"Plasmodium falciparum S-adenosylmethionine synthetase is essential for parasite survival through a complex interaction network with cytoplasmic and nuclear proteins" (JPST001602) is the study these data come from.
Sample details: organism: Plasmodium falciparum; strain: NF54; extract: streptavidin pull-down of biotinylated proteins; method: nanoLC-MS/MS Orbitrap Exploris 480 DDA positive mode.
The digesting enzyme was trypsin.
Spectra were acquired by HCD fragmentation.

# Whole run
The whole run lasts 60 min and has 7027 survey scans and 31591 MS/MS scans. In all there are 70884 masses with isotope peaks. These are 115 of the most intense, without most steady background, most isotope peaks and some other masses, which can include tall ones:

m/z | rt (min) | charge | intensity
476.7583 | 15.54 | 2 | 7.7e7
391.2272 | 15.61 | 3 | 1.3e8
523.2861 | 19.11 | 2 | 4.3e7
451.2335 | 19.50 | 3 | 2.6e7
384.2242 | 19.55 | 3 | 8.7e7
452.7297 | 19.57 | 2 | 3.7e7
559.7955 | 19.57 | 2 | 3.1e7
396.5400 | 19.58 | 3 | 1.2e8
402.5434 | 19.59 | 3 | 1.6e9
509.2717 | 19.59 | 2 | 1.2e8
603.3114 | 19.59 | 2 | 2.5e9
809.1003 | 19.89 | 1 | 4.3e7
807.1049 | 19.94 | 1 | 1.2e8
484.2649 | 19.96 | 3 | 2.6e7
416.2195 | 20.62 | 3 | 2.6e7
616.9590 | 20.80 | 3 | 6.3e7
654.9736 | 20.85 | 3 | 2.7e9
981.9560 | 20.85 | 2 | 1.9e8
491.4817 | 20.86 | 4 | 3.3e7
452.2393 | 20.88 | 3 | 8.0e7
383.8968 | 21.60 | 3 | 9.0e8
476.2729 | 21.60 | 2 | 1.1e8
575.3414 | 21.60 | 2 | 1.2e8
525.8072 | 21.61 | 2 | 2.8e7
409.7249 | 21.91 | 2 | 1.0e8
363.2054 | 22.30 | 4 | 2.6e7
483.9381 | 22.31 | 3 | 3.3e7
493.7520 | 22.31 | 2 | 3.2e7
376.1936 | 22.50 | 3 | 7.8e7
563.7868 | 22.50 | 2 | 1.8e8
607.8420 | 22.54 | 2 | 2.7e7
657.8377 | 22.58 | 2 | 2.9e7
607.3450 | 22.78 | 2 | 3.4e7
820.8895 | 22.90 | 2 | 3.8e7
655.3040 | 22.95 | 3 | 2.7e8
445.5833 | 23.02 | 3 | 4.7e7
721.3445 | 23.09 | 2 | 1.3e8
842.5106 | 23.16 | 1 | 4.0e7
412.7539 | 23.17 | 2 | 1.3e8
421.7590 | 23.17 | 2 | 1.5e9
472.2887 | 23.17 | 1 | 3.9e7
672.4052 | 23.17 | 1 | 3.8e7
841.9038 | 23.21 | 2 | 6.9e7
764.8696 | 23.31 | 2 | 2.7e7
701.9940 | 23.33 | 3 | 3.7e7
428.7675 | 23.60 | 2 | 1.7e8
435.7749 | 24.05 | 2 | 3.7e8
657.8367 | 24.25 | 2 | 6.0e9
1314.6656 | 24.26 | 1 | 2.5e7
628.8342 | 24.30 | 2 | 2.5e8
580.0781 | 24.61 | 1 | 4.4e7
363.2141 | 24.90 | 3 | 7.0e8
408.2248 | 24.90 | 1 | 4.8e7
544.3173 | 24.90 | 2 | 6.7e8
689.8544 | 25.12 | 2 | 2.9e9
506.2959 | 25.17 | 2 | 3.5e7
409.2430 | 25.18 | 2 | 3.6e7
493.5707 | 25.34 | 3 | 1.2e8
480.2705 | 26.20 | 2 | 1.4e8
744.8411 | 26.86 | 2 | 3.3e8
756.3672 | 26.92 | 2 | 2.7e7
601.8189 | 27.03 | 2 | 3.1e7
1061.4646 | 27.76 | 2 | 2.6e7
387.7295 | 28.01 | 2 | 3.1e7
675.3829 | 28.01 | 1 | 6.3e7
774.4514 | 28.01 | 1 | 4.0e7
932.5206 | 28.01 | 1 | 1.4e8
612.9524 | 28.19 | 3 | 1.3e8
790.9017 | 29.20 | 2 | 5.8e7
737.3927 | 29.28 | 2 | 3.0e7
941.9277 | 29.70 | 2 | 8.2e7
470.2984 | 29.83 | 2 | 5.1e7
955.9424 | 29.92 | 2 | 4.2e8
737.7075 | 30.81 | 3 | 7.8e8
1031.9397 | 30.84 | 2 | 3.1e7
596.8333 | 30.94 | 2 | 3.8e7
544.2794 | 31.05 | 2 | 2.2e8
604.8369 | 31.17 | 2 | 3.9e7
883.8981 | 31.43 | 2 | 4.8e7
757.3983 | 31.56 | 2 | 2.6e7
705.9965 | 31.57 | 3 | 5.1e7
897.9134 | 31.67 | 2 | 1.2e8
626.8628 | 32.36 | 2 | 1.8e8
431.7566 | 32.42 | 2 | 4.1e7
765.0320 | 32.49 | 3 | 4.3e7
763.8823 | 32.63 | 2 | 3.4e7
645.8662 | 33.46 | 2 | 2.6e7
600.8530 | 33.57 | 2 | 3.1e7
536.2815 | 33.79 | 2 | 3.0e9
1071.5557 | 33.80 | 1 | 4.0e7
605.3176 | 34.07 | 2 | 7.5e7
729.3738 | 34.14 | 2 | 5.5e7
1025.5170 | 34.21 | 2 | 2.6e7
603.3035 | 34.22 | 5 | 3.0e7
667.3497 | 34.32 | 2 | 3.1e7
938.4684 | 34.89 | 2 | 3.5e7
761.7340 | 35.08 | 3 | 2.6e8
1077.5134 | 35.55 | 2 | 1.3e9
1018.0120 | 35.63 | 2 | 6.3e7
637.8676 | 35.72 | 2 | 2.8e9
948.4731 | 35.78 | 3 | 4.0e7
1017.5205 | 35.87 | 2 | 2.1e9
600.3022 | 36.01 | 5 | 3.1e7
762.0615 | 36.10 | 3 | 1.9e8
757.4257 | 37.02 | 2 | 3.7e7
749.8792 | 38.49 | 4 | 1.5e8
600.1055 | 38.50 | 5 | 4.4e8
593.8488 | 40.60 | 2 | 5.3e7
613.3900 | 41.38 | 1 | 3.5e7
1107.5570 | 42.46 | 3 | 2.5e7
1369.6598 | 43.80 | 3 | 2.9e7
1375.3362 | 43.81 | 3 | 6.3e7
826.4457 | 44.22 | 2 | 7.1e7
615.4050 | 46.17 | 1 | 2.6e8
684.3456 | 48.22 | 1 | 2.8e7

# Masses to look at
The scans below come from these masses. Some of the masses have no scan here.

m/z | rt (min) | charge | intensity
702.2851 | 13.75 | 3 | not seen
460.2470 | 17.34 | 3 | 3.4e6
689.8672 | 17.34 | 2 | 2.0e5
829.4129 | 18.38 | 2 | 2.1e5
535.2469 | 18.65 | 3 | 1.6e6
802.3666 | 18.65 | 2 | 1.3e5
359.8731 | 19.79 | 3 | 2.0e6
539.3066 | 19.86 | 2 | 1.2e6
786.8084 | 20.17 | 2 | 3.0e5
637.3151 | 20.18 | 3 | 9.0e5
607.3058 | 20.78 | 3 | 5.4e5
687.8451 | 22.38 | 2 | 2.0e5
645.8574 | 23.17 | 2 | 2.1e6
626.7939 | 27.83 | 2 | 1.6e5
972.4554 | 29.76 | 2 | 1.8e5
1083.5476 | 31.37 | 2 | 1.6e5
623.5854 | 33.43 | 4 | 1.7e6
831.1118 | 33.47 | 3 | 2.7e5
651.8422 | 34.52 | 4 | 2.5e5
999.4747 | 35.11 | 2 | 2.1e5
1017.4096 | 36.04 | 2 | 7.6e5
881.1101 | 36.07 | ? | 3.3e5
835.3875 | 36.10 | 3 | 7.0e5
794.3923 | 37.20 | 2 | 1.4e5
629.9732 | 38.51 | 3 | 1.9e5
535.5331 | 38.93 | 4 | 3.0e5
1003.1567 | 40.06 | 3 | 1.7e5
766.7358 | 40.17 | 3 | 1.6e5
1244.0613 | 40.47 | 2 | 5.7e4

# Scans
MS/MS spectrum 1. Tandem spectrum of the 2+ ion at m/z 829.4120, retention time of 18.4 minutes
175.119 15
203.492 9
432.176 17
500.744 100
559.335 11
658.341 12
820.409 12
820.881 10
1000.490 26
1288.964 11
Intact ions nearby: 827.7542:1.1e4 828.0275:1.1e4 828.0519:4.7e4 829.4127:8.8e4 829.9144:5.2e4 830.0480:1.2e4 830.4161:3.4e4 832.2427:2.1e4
Match: ILTNTDPNDDVERR
P(correct): 0.60
Fragment matches:
- y1, 175.119
- int TNTD, 432.176
- y8 2+, 500.744
- y4, 559.335
- b6, 658.341
- p-H2O 2+, 820.409
- y8, 1000.490

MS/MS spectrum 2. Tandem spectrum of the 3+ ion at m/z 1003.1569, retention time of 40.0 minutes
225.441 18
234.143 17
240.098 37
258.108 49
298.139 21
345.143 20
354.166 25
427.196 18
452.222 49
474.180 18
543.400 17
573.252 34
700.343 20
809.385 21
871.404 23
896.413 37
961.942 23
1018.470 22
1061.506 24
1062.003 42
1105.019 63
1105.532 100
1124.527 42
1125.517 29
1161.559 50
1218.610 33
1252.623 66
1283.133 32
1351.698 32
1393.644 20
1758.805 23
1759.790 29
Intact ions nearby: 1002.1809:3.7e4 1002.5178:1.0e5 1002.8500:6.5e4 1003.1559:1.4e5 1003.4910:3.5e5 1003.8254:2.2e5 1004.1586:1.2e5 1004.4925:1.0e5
Match: VSEQELLSSIYDYEVKDLSGSNVSMSK
P(correct): 0.90
Fragment matches:
- y2, 234.143
- int EQ-H2O, 240.098
- int EQ, 258.108
- b3-H2O, 298.139
- int SEQ, 345.143
- y4, 452.222
- b5, 573.252
- y8, 809.385
- y16-NH3 2+, 871.404
- y9, 896.413
- y19 2+, 1061.506
- y19 2+ iso1, 1062.003
- y20 2+, 1105.019
- y11, 1124.527
- y21 2+, 1161.559
- y12, 1252.623
- y13, 1351.698
- y16, 1758.805

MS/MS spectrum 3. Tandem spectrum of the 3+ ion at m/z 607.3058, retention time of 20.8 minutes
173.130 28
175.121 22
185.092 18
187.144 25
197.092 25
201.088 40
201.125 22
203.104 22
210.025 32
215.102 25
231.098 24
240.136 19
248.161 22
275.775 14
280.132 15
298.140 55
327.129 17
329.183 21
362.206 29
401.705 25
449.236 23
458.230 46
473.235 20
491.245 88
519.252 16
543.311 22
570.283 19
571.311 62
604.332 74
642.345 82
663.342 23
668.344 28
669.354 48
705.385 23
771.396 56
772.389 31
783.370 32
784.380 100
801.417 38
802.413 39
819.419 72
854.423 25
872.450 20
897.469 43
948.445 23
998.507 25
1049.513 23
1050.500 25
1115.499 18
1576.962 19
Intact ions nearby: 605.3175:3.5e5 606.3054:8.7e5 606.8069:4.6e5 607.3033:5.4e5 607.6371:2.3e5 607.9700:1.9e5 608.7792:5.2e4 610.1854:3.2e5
Match: KEAEIAETENTLENTK
P(correct): 0.99
Fragment matches:
- int EA, 201.088
- int ET-CO, 203.104
- int ET, 231.098
- b2-H2O, 240.136
- y2, 248.161
- b3, 329.183
- y3, 362.206
- y7-NH3 2+, 401.705
- b4, 458.230
- y4-H2O, 473.235
- y4, 491.245
- a5, 543.311
- b5, 571.311
- y5, 604.332
- b6, 642.345
- y6, 705.385
- b7, 771.396
- y7-H2O, 801.417
- y7-H2O iso1, 802.413
- y7, 819.419
- b8-H2O, 854.423
- b8, 872.450
- y8, 948.445
- y9, 1049.513
- b10, 1115.499

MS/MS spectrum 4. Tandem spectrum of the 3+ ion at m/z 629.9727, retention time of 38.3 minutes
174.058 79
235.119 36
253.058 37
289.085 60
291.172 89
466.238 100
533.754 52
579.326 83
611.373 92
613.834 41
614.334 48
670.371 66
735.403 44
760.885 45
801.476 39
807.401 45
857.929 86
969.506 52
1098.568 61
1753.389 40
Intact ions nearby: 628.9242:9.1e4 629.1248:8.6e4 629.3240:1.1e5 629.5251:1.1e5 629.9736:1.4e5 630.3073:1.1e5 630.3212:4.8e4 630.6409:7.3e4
Match: [Acetyl]-MDMEIKEFDKLSGFR
P(correct): 0.99
Fragment matches:
- b1, 174.058
- b2, 289.085
- y4, 466.238
- y5, 579.326
- y10 2+, 613.834
- y10 2+ iso1, 614.334
- y11 2+, 670.371
- y14 2+, 857.929
- y8, 969.506
- y9, 1098.568

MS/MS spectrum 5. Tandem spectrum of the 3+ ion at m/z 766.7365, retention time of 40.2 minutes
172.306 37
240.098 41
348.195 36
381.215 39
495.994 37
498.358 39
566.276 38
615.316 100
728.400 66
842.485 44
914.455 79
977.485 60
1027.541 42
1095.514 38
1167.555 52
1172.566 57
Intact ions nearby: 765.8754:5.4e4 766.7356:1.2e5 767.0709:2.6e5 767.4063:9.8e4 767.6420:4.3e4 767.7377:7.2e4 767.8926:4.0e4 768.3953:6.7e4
Match: EQNSLKDVLVDSELLYAYAK
P(correct): 0.90
Fragment matches:
- b2-H2O, 240.098
- y3, 381.215
- y5, 615.316
- y6, 728.400
- b8, 914.455
- b9, 1027.541
- y10, 1172.566

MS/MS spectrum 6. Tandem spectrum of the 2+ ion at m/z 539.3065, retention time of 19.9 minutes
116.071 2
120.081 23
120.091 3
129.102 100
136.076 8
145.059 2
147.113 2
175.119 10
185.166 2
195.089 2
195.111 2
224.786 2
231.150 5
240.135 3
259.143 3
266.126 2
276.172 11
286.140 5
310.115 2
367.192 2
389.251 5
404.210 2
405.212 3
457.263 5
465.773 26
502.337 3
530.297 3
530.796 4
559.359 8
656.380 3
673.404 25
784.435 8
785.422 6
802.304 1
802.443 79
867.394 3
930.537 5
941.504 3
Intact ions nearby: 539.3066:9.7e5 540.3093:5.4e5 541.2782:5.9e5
Match: FKENGLITR
P(correct): 0.99
Fragment matches:
- Imm-F, 120.081
- y1, 175.119
- b2-NH3, 259.143
- b2, 276.172
- y3, 389.251
- b3, 405.212
- y8-NH3 2+, 457.263
- y8 2+, 465.773
- y4, 502.337
- p-H2O 2+, 530.297
- p-NH3 2+, 530.796
- y5, 559.359
- y6-NH3, 656.380
- y6, 673.404
- b7-H2O, 784.435
- b7-NH3, 785.422
- b7, 802.443
- y8, 930.537

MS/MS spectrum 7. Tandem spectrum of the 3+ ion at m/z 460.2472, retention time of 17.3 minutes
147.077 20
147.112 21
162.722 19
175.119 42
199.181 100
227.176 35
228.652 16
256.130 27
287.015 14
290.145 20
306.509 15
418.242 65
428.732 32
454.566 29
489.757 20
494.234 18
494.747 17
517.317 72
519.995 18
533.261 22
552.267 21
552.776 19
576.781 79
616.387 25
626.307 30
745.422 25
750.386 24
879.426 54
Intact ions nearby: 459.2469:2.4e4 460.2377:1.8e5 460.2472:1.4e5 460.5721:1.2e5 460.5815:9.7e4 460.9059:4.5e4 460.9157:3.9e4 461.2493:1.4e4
Match: IISSVEQKEMSK
P(correct): 0.99
Fragment matches:
- y1, 147.112
- a2, 199.181
- b2, 227.176
- p-NH3 3+, 454.566
- y8 2+, 489.757
- y4, 494.234
- y9 2+, 533.261
- y10 2+, 576.781
- y6, 750.386
- y7, 879.426

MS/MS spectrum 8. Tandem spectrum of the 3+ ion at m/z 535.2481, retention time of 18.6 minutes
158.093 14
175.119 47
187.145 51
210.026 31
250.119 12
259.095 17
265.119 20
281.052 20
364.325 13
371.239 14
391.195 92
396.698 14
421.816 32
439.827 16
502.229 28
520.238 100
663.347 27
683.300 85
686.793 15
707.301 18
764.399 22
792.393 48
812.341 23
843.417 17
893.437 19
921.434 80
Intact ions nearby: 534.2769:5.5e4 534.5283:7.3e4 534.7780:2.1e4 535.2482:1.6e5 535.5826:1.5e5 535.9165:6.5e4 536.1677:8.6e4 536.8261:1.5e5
Match: TLRYEEEYESER
P(correct): 0.99
Fragment matches:
- y1-NH3, 158.093
- y1, 175.119
- a2, 187.145
- int EE, 259.095
- b3, 371.239
- y3, 391.195
- b6 2+, 396.698
- y4-H2O, 502.229
- y4, 520.238
- b5, 663.347
- y5, 683.300
- y10-NH3 2+, 686.793
- a6, 764.399
- b6, 792.393
- y6, 812.341
- a7, 893.437
- b7, 921.434

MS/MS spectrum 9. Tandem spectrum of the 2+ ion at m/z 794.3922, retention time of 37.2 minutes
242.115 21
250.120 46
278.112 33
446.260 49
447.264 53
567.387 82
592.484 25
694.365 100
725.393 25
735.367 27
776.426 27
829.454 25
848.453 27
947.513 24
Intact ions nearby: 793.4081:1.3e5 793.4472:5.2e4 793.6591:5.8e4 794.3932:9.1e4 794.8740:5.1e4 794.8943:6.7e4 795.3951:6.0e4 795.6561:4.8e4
Match: NYDTFVLDTIQMK
P(correct): 0.90
Fragment matches:
- a2, 250.120
- b2, 278.112
- y6, 735.367
- y7, 848.453
- y8, 947.513

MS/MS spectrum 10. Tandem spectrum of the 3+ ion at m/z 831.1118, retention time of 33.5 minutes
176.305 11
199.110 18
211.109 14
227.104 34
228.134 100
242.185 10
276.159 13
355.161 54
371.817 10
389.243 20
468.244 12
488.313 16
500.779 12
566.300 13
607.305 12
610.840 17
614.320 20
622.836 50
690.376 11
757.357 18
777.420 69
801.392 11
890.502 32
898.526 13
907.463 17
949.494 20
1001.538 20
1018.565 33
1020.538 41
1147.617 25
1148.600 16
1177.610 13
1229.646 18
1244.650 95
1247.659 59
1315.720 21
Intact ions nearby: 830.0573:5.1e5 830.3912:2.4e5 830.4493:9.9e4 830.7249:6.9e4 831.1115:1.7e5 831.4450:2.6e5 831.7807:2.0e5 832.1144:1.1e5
Match: VQIKDKDTTFAPEQISAMVLEK
P(correct): 0.90
Fragment matches:
- int PE-CO, 199.110
- b2-NH3, 211.109
- int PE, 227.104
- b2, 228.134
- y2, 276.159
- int PEQ, 355.161
- y3, 389.243
- int PEQI, 468.244
- y4, 488.313
- y9-H2O 2+, 500.779
- y11-NH3 2+, 614.320
- y11 2+, 622.836
- y6, 690.376
- y7, 777.420
- y8, 890.502
- y9-NH3, 1001.538
- y9, 1018.565
- y10, 1147.617
- b11-H2O, 1229.646
- y11, 1244.650
- b11, 1247.659

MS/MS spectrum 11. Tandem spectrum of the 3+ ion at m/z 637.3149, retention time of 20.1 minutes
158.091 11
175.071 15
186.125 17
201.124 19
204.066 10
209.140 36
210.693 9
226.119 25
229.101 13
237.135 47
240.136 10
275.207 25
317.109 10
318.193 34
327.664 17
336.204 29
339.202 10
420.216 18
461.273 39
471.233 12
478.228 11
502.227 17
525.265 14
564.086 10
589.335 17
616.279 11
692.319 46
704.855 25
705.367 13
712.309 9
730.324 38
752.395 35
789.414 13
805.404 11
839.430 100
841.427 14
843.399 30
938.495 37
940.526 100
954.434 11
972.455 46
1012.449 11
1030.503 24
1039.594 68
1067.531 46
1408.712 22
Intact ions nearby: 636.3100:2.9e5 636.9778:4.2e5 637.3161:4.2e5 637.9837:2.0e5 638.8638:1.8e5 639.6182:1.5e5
Match: GGSDGKPMIEVSYQGEKK
P(correct): 0.99
Fragment matches:
- int GK, 186.125
- int PM, 229.101
- y2, 275.207
- b4, 317.109
- y7 2+, 420.216
- y4, 461.273
- int VSYQ, 478.228
- b6, 502.227
- y9-H2O 2+, 525.265
- y5, 589.335
- y12 2+, 704.855
- b8-H2O, 712.309
- b8, 730.324
- y6, 752.395
- y7, 839.430
- b9, 843.399
- y8, 938.495
- b10-H2O, 954.434
- b10, 972.455
- y9, 1067.531
- y12, 1408.712

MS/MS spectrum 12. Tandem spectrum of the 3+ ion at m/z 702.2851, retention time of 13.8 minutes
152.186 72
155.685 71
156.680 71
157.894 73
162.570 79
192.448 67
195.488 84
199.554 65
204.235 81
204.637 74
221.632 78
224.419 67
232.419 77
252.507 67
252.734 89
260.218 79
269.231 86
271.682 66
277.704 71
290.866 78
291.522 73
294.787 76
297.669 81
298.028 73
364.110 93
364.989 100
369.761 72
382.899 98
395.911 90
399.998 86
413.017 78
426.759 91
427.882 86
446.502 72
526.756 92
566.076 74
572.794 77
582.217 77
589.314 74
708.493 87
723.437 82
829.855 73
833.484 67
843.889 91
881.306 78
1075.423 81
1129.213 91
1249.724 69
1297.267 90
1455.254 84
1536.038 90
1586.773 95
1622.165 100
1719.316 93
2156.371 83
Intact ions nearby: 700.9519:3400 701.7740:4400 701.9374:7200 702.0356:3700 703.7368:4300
Match: none found

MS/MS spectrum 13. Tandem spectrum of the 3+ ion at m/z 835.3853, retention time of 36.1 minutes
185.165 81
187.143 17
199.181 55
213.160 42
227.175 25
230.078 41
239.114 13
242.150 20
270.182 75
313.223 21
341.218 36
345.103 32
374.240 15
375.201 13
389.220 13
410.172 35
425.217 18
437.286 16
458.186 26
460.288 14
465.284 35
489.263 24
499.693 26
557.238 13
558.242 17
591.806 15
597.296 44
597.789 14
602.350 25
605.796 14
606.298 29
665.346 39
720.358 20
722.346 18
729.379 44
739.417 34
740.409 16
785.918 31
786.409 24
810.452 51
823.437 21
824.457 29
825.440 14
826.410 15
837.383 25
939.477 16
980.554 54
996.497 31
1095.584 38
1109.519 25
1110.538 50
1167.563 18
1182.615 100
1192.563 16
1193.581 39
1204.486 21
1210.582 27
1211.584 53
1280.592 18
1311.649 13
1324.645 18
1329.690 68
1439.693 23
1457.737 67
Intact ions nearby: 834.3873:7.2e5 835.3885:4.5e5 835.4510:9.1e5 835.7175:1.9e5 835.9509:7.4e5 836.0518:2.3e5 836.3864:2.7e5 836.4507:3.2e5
Match: C[Carbamidomethyl]PSC[Carbamidomethyl]ENLHLISDQLGWFQDGK
P(correct): 0.60
Fragment matches:
- b8 2+, 499.693
- y7, 837.383
- y10, 1193.581
- y11, 1280.592

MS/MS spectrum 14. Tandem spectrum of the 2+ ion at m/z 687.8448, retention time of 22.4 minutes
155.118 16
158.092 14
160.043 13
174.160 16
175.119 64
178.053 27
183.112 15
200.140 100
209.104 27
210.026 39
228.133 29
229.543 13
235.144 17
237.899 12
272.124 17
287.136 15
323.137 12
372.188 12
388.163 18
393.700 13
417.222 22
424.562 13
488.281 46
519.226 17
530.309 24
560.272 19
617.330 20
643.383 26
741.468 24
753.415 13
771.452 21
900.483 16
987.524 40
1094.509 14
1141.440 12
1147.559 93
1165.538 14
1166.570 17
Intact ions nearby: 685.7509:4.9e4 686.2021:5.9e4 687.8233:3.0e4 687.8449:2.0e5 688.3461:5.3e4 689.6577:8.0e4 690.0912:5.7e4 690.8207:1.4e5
Match: NIC[Carbamidomethyl]SEQLINQR
P(correct): 0.99
Fragment matches:
- y1-NH3, 158.092
- y1, 175.119
- a2, 200.140
- b2, 228.133
- b3, 388.163
- y3, 417.222
- y4, 530.309
- y5, 643.383
- y6, 771.452
- y7, 900.483
- y8, 987.524
- y9, 1147.559

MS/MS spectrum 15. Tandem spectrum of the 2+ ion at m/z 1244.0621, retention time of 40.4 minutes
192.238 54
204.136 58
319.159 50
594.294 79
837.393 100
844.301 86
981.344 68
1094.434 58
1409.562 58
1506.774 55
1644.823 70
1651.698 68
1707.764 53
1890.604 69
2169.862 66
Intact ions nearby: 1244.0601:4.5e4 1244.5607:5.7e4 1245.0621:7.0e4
Match: C[Carbamidomethyl]PSC[Carbamidomethyl]EN[Ammonia-loss]LHLISDQLGWFQDGK
P(correct): 0.35
Fragment matches:
- y2, 204.136
- y3, 319.159
- y5, 594.294
- y7, 837.393
- b7, 844.301
- b8, 981.344
- b9, 1094.434
- b12, 1409.562
- y13, 1506.774
- b15, 1707.764

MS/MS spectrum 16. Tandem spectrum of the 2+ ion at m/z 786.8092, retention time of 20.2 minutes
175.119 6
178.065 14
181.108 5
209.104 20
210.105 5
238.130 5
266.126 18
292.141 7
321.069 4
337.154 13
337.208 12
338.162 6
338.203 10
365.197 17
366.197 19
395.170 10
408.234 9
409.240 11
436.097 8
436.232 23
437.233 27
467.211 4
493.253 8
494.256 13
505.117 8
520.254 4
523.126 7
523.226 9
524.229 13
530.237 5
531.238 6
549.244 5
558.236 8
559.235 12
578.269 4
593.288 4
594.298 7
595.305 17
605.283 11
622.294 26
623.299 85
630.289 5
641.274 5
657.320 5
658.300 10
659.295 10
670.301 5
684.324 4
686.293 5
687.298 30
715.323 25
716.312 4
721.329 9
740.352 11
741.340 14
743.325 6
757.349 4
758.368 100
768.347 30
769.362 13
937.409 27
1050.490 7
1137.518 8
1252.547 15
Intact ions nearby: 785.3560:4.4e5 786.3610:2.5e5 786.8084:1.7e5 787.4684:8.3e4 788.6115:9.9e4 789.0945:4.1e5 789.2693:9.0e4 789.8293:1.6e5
Match: C[Carbamidomethyl]C[Carbamidomethyl]DSISESNMVDR
P(correct): 0.90
Fragment matches:
- y1, 175.119
- b2, 321.069
- b3, 436.097
- b4-H2O, 505.117
- y4, 520.254
- b4, 523.126
- y6, 721.329
- y8, 937.409
- y9, 1050.490
- y10, 1137.518
- y11, 1252.547

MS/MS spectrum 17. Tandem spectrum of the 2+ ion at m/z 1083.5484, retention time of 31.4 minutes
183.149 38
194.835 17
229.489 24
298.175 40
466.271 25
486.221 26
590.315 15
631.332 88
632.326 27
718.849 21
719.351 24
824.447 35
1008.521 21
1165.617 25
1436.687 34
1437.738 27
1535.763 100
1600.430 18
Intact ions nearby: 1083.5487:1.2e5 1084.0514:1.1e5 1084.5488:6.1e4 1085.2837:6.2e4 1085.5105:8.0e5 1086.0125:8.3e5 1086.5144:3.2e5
Match: SPSDVKPLPSPDTDVPLSSVE
P(correct): 0.90
Fragment matches:
- int LPS, 298.175
- b5, 486.221
- y6, 631.332
- b14 2+, 718.849
- b14 2+ iso1, 719.351
- b8, 824.447
- b10, 1008.521
- b14, 1436.687
- y14-H2O, 1437.738
- b15, 1535.763

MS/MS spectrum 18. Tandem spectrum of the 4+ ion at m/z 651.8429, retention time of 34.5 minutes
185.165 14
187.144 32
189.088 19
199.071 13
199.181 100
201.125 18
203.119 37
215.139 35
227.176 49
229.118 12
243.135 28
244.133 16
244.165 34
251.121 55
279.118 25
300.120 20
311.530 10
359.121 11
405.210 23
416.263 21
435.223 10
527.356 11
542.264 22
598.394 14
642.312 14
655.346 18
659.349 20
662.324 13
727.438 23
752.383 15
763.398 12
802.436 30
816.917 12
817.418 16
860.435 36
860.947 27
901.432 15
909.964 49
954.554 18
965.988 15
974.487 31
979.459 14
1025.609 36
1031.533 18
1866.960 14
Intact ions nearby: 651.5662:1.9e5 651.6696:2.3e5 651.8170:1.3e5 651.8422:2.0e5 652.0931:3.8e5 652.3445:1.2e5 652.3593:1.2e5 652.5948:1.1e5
Match: LLESTLEVSEYTDKIDILHSGNK
P(correct): 0.90
Fragment matches:
- a2, 199.181
- b2, 227.176
- y2-NH3, 244.133
- y4, 405.210
- y5, 542.264
- y6, 655.346
- y14 2+, 816.917
- y14 2+ iso1, 817.418
- y15 2+, 860.435
- y16 2+, 909.964
- y17 2+, 974.487

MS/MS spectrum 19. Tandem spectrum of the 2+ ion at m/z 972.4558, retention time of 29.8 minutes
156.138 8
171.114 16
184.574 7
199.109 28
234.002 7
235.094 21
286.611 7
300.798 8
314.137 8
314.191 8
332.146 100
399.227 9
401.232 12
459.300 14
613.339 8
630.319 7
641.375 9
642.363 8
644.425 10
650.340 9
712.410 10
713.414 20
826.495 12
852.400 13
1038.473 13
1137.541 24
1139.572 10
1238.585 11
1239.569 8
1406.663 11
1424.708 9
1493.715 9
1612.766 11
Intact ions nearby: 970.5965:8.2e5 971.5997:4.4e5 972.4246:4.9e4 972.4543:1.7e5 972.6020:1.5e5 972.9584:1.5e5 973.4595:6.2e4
Match: GVLEGGHSDWVTSVSTPTD
P(correct): 0.90
Fragment matches:
- int TP-CO, 171.114
- int TP, 199.109
- y2, 235.094
- y3-H2O, 314.137
- y3, 332.146
- b4, 399.227
- b7, 650.340
- b9, 852.400
- b10, 1038.473
- b11, 1137.541
- b12, 1238.585
- b14-H2O, 1406.663
- b14, 1424.708
- b15-H2O, 1493.715
- b16, 1612.766

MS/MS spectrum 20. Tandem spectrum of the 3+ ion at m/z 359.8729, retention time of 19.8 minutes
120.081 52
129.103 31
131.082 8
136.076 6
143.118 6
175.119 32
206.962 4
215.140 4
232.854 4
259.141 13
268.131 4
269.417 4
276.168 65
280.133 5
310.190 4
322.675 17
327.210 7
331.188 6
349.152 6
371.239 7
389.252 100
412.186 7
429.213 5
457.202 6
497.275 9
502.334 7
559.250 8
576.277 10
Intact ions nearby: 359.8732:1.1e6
The same neutral mass as scan 6, at another charge and at about the same time. Shared peaks include scan 6's b2, y1, y3 and y4.
Match: FKENGLITR
P(correct): 0.90
Fragment matches:
- Imm-F, 120.081
- y1, 175.119
- int IT, 215.140
- b2-NH3, 259.141
- b2, 276.168
- y3-H2O, 371.239
- y3, 389.252
- y4, 502.334
- b5-NH3, 559.250
- b5, 576.277

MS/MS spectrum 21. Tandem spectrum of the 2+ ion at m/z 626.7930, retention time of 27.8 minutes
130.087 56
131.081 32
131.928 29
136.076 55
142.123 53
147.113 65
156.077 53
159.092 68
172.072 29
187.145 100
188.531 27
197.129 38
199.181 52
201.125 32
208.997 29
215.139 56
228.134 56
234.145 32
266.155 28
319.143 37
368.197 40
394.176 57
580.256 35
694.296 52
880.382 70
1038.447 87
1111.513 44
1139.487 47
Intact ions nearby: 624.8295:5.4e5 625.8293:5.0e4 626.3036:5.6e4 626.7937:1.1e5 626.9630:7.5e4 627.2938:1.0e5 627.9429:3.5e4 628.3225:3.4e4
Match: LTSAWNWC[Carbamidomethyl]SK
P(correct): 0.99
Fragment matches:
- y1-NH3, 130.087
- y1, 147.113
- Imm-W, 159.092
- a2, 187.145
- b2-H2O, 197.129
- b2, 215.139
- y2, 234.145
- y3, 394.176
- y4, 580.256
- y5, 694.296
- y6, 880.382
- y8, 1038.447
- y9, 1139.487

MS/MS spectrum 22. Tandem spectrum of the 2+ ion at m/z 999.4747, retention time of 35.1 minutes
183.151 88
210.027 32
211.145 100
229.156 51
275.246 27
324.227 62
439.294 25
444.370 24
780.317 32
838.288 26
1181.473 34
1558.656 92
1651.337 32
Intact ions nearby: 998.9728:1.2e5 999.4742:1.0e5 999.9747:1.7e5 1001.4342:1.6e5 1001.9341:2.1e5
Match: KFGGTC[Carbamidomethyl]ENATDFTEPILP at M+1
P(correct): 0.60
Fragment matches:
- y2-H2O, 211.145
- y2, 229.156
- y3-H2O, 324.227
- y4, 439.294
- b11, 1181.473
- b14, 1558.656

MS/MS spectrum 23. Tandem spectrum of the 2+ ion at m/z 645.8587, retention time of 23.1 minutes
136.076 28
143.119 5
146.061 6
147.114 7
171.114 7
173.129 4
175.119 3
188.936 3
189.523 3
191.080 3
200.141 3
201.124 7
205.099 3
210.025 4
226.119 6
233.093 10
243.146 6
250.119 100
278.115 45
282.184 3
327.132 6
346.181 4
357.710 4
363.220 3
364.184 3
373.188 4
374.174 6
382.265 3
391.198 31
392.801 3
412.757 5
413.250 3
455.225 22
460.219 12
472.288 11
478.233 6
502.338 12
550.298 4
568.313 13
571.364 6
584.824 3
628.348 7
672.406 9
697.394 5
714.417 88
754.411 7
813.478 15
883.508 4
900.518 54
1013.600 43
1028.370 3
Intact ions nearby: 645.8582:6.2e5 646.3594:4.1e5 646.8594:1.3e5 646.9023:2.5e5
Match: NYLSVPDNKLK
P(correct): 0.99
Fragment matches:
- Imm-Y, 136.076
- y1, 147.114
- int LS-CO, 173.129
- int LS, 201.124
- int NK, 243.146
- a2, 250.119
- b2, 278.115
- int PDN, 327.132
- y6 2+, 357.710
- b3-H2O, 373.188
- b3-NH3, 374.174
- b3, 391.198
- int PDNK, 455.225
- b4-H2O, 460.219
- b4, 478.233
- y4, 502.338
- int PDNKL, 568.313
- y6-NH3, 697.394
- y6, 714.417
- y7, 813.478
- y8, 900.518
- y9, 1013.600

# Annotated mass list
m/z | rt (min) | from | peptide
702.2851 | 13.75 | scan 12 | unknown
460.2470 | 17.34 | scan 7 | IISSVEQKEMSK
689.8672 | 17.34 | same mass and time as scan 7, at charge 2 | IISSVEQKEMSK
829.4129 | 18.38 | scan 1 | ILTNTDPNDDVERR (uncertain)
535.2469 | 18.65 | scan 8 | TLRYEEEYESER
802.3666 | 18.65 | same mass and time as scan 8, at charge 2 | TLRYEEEYESER
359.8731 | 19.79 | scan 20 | FKENGLITR
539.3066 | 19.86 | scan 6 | FKENGLITR
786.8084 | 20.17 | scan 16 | C[Carbamidomethyl]C[Carbamidomethyl]DSISESNMVDR
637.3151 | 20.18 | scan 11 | GGSDGKPMIEVSYQGEKK
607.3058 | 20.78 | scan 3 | KEAEIAETENTLENTK
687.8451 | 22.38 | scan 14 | NIC[Carbamidomethyl]SEQLINQR
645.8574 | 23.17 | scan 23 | NYLSVPDNKLK
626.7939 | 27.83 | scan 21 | LTSAWNWC[Carbamidomethyl]SK
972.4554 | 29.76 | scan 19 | GVLEGGHSDWVTSVSTPTD
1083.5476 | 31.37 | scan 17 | SPSDVKPLPSPDTDVPLSSVE
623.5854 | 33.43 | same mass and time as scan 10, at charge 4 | VQIKDKDTTFAPEQISAMVLEK
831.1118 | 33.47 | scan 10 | VQIKDKDTTFAPEQISAMVLEK
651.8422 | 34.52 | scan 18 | LLESTLEVSEYTDKIDILHSGNK
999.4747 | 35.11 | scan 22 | KFGGTC[Carbamidomethyl]ENATDFTEPILP at M+1 (uncertain)
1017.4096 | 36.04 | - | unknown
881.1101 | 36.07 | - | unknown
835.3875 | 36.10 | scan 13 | C[Carbamidomethyl]PSC[Carbamidomethyl]ENLHLISDQLGWFQDGK (uncertain)
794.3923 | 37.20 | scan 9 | NYDTFVLDTIQMK
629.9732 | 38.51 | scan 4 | [Acetyl]-MDMEIKEFDKLSGFR
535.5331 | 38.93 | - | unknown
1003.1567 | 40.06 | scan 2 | VSEQELLSSIYDYEVKDLSGSNVSMSK
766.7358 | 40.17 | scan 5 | EQNSLKDVLVDSELLYAYAK
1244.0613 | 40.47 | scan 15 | C[Carbamidomethyl]PSC[Carbamidomethyl]EN[Ammonia-loss]LHLISDQLGWFQDGK (only a guess)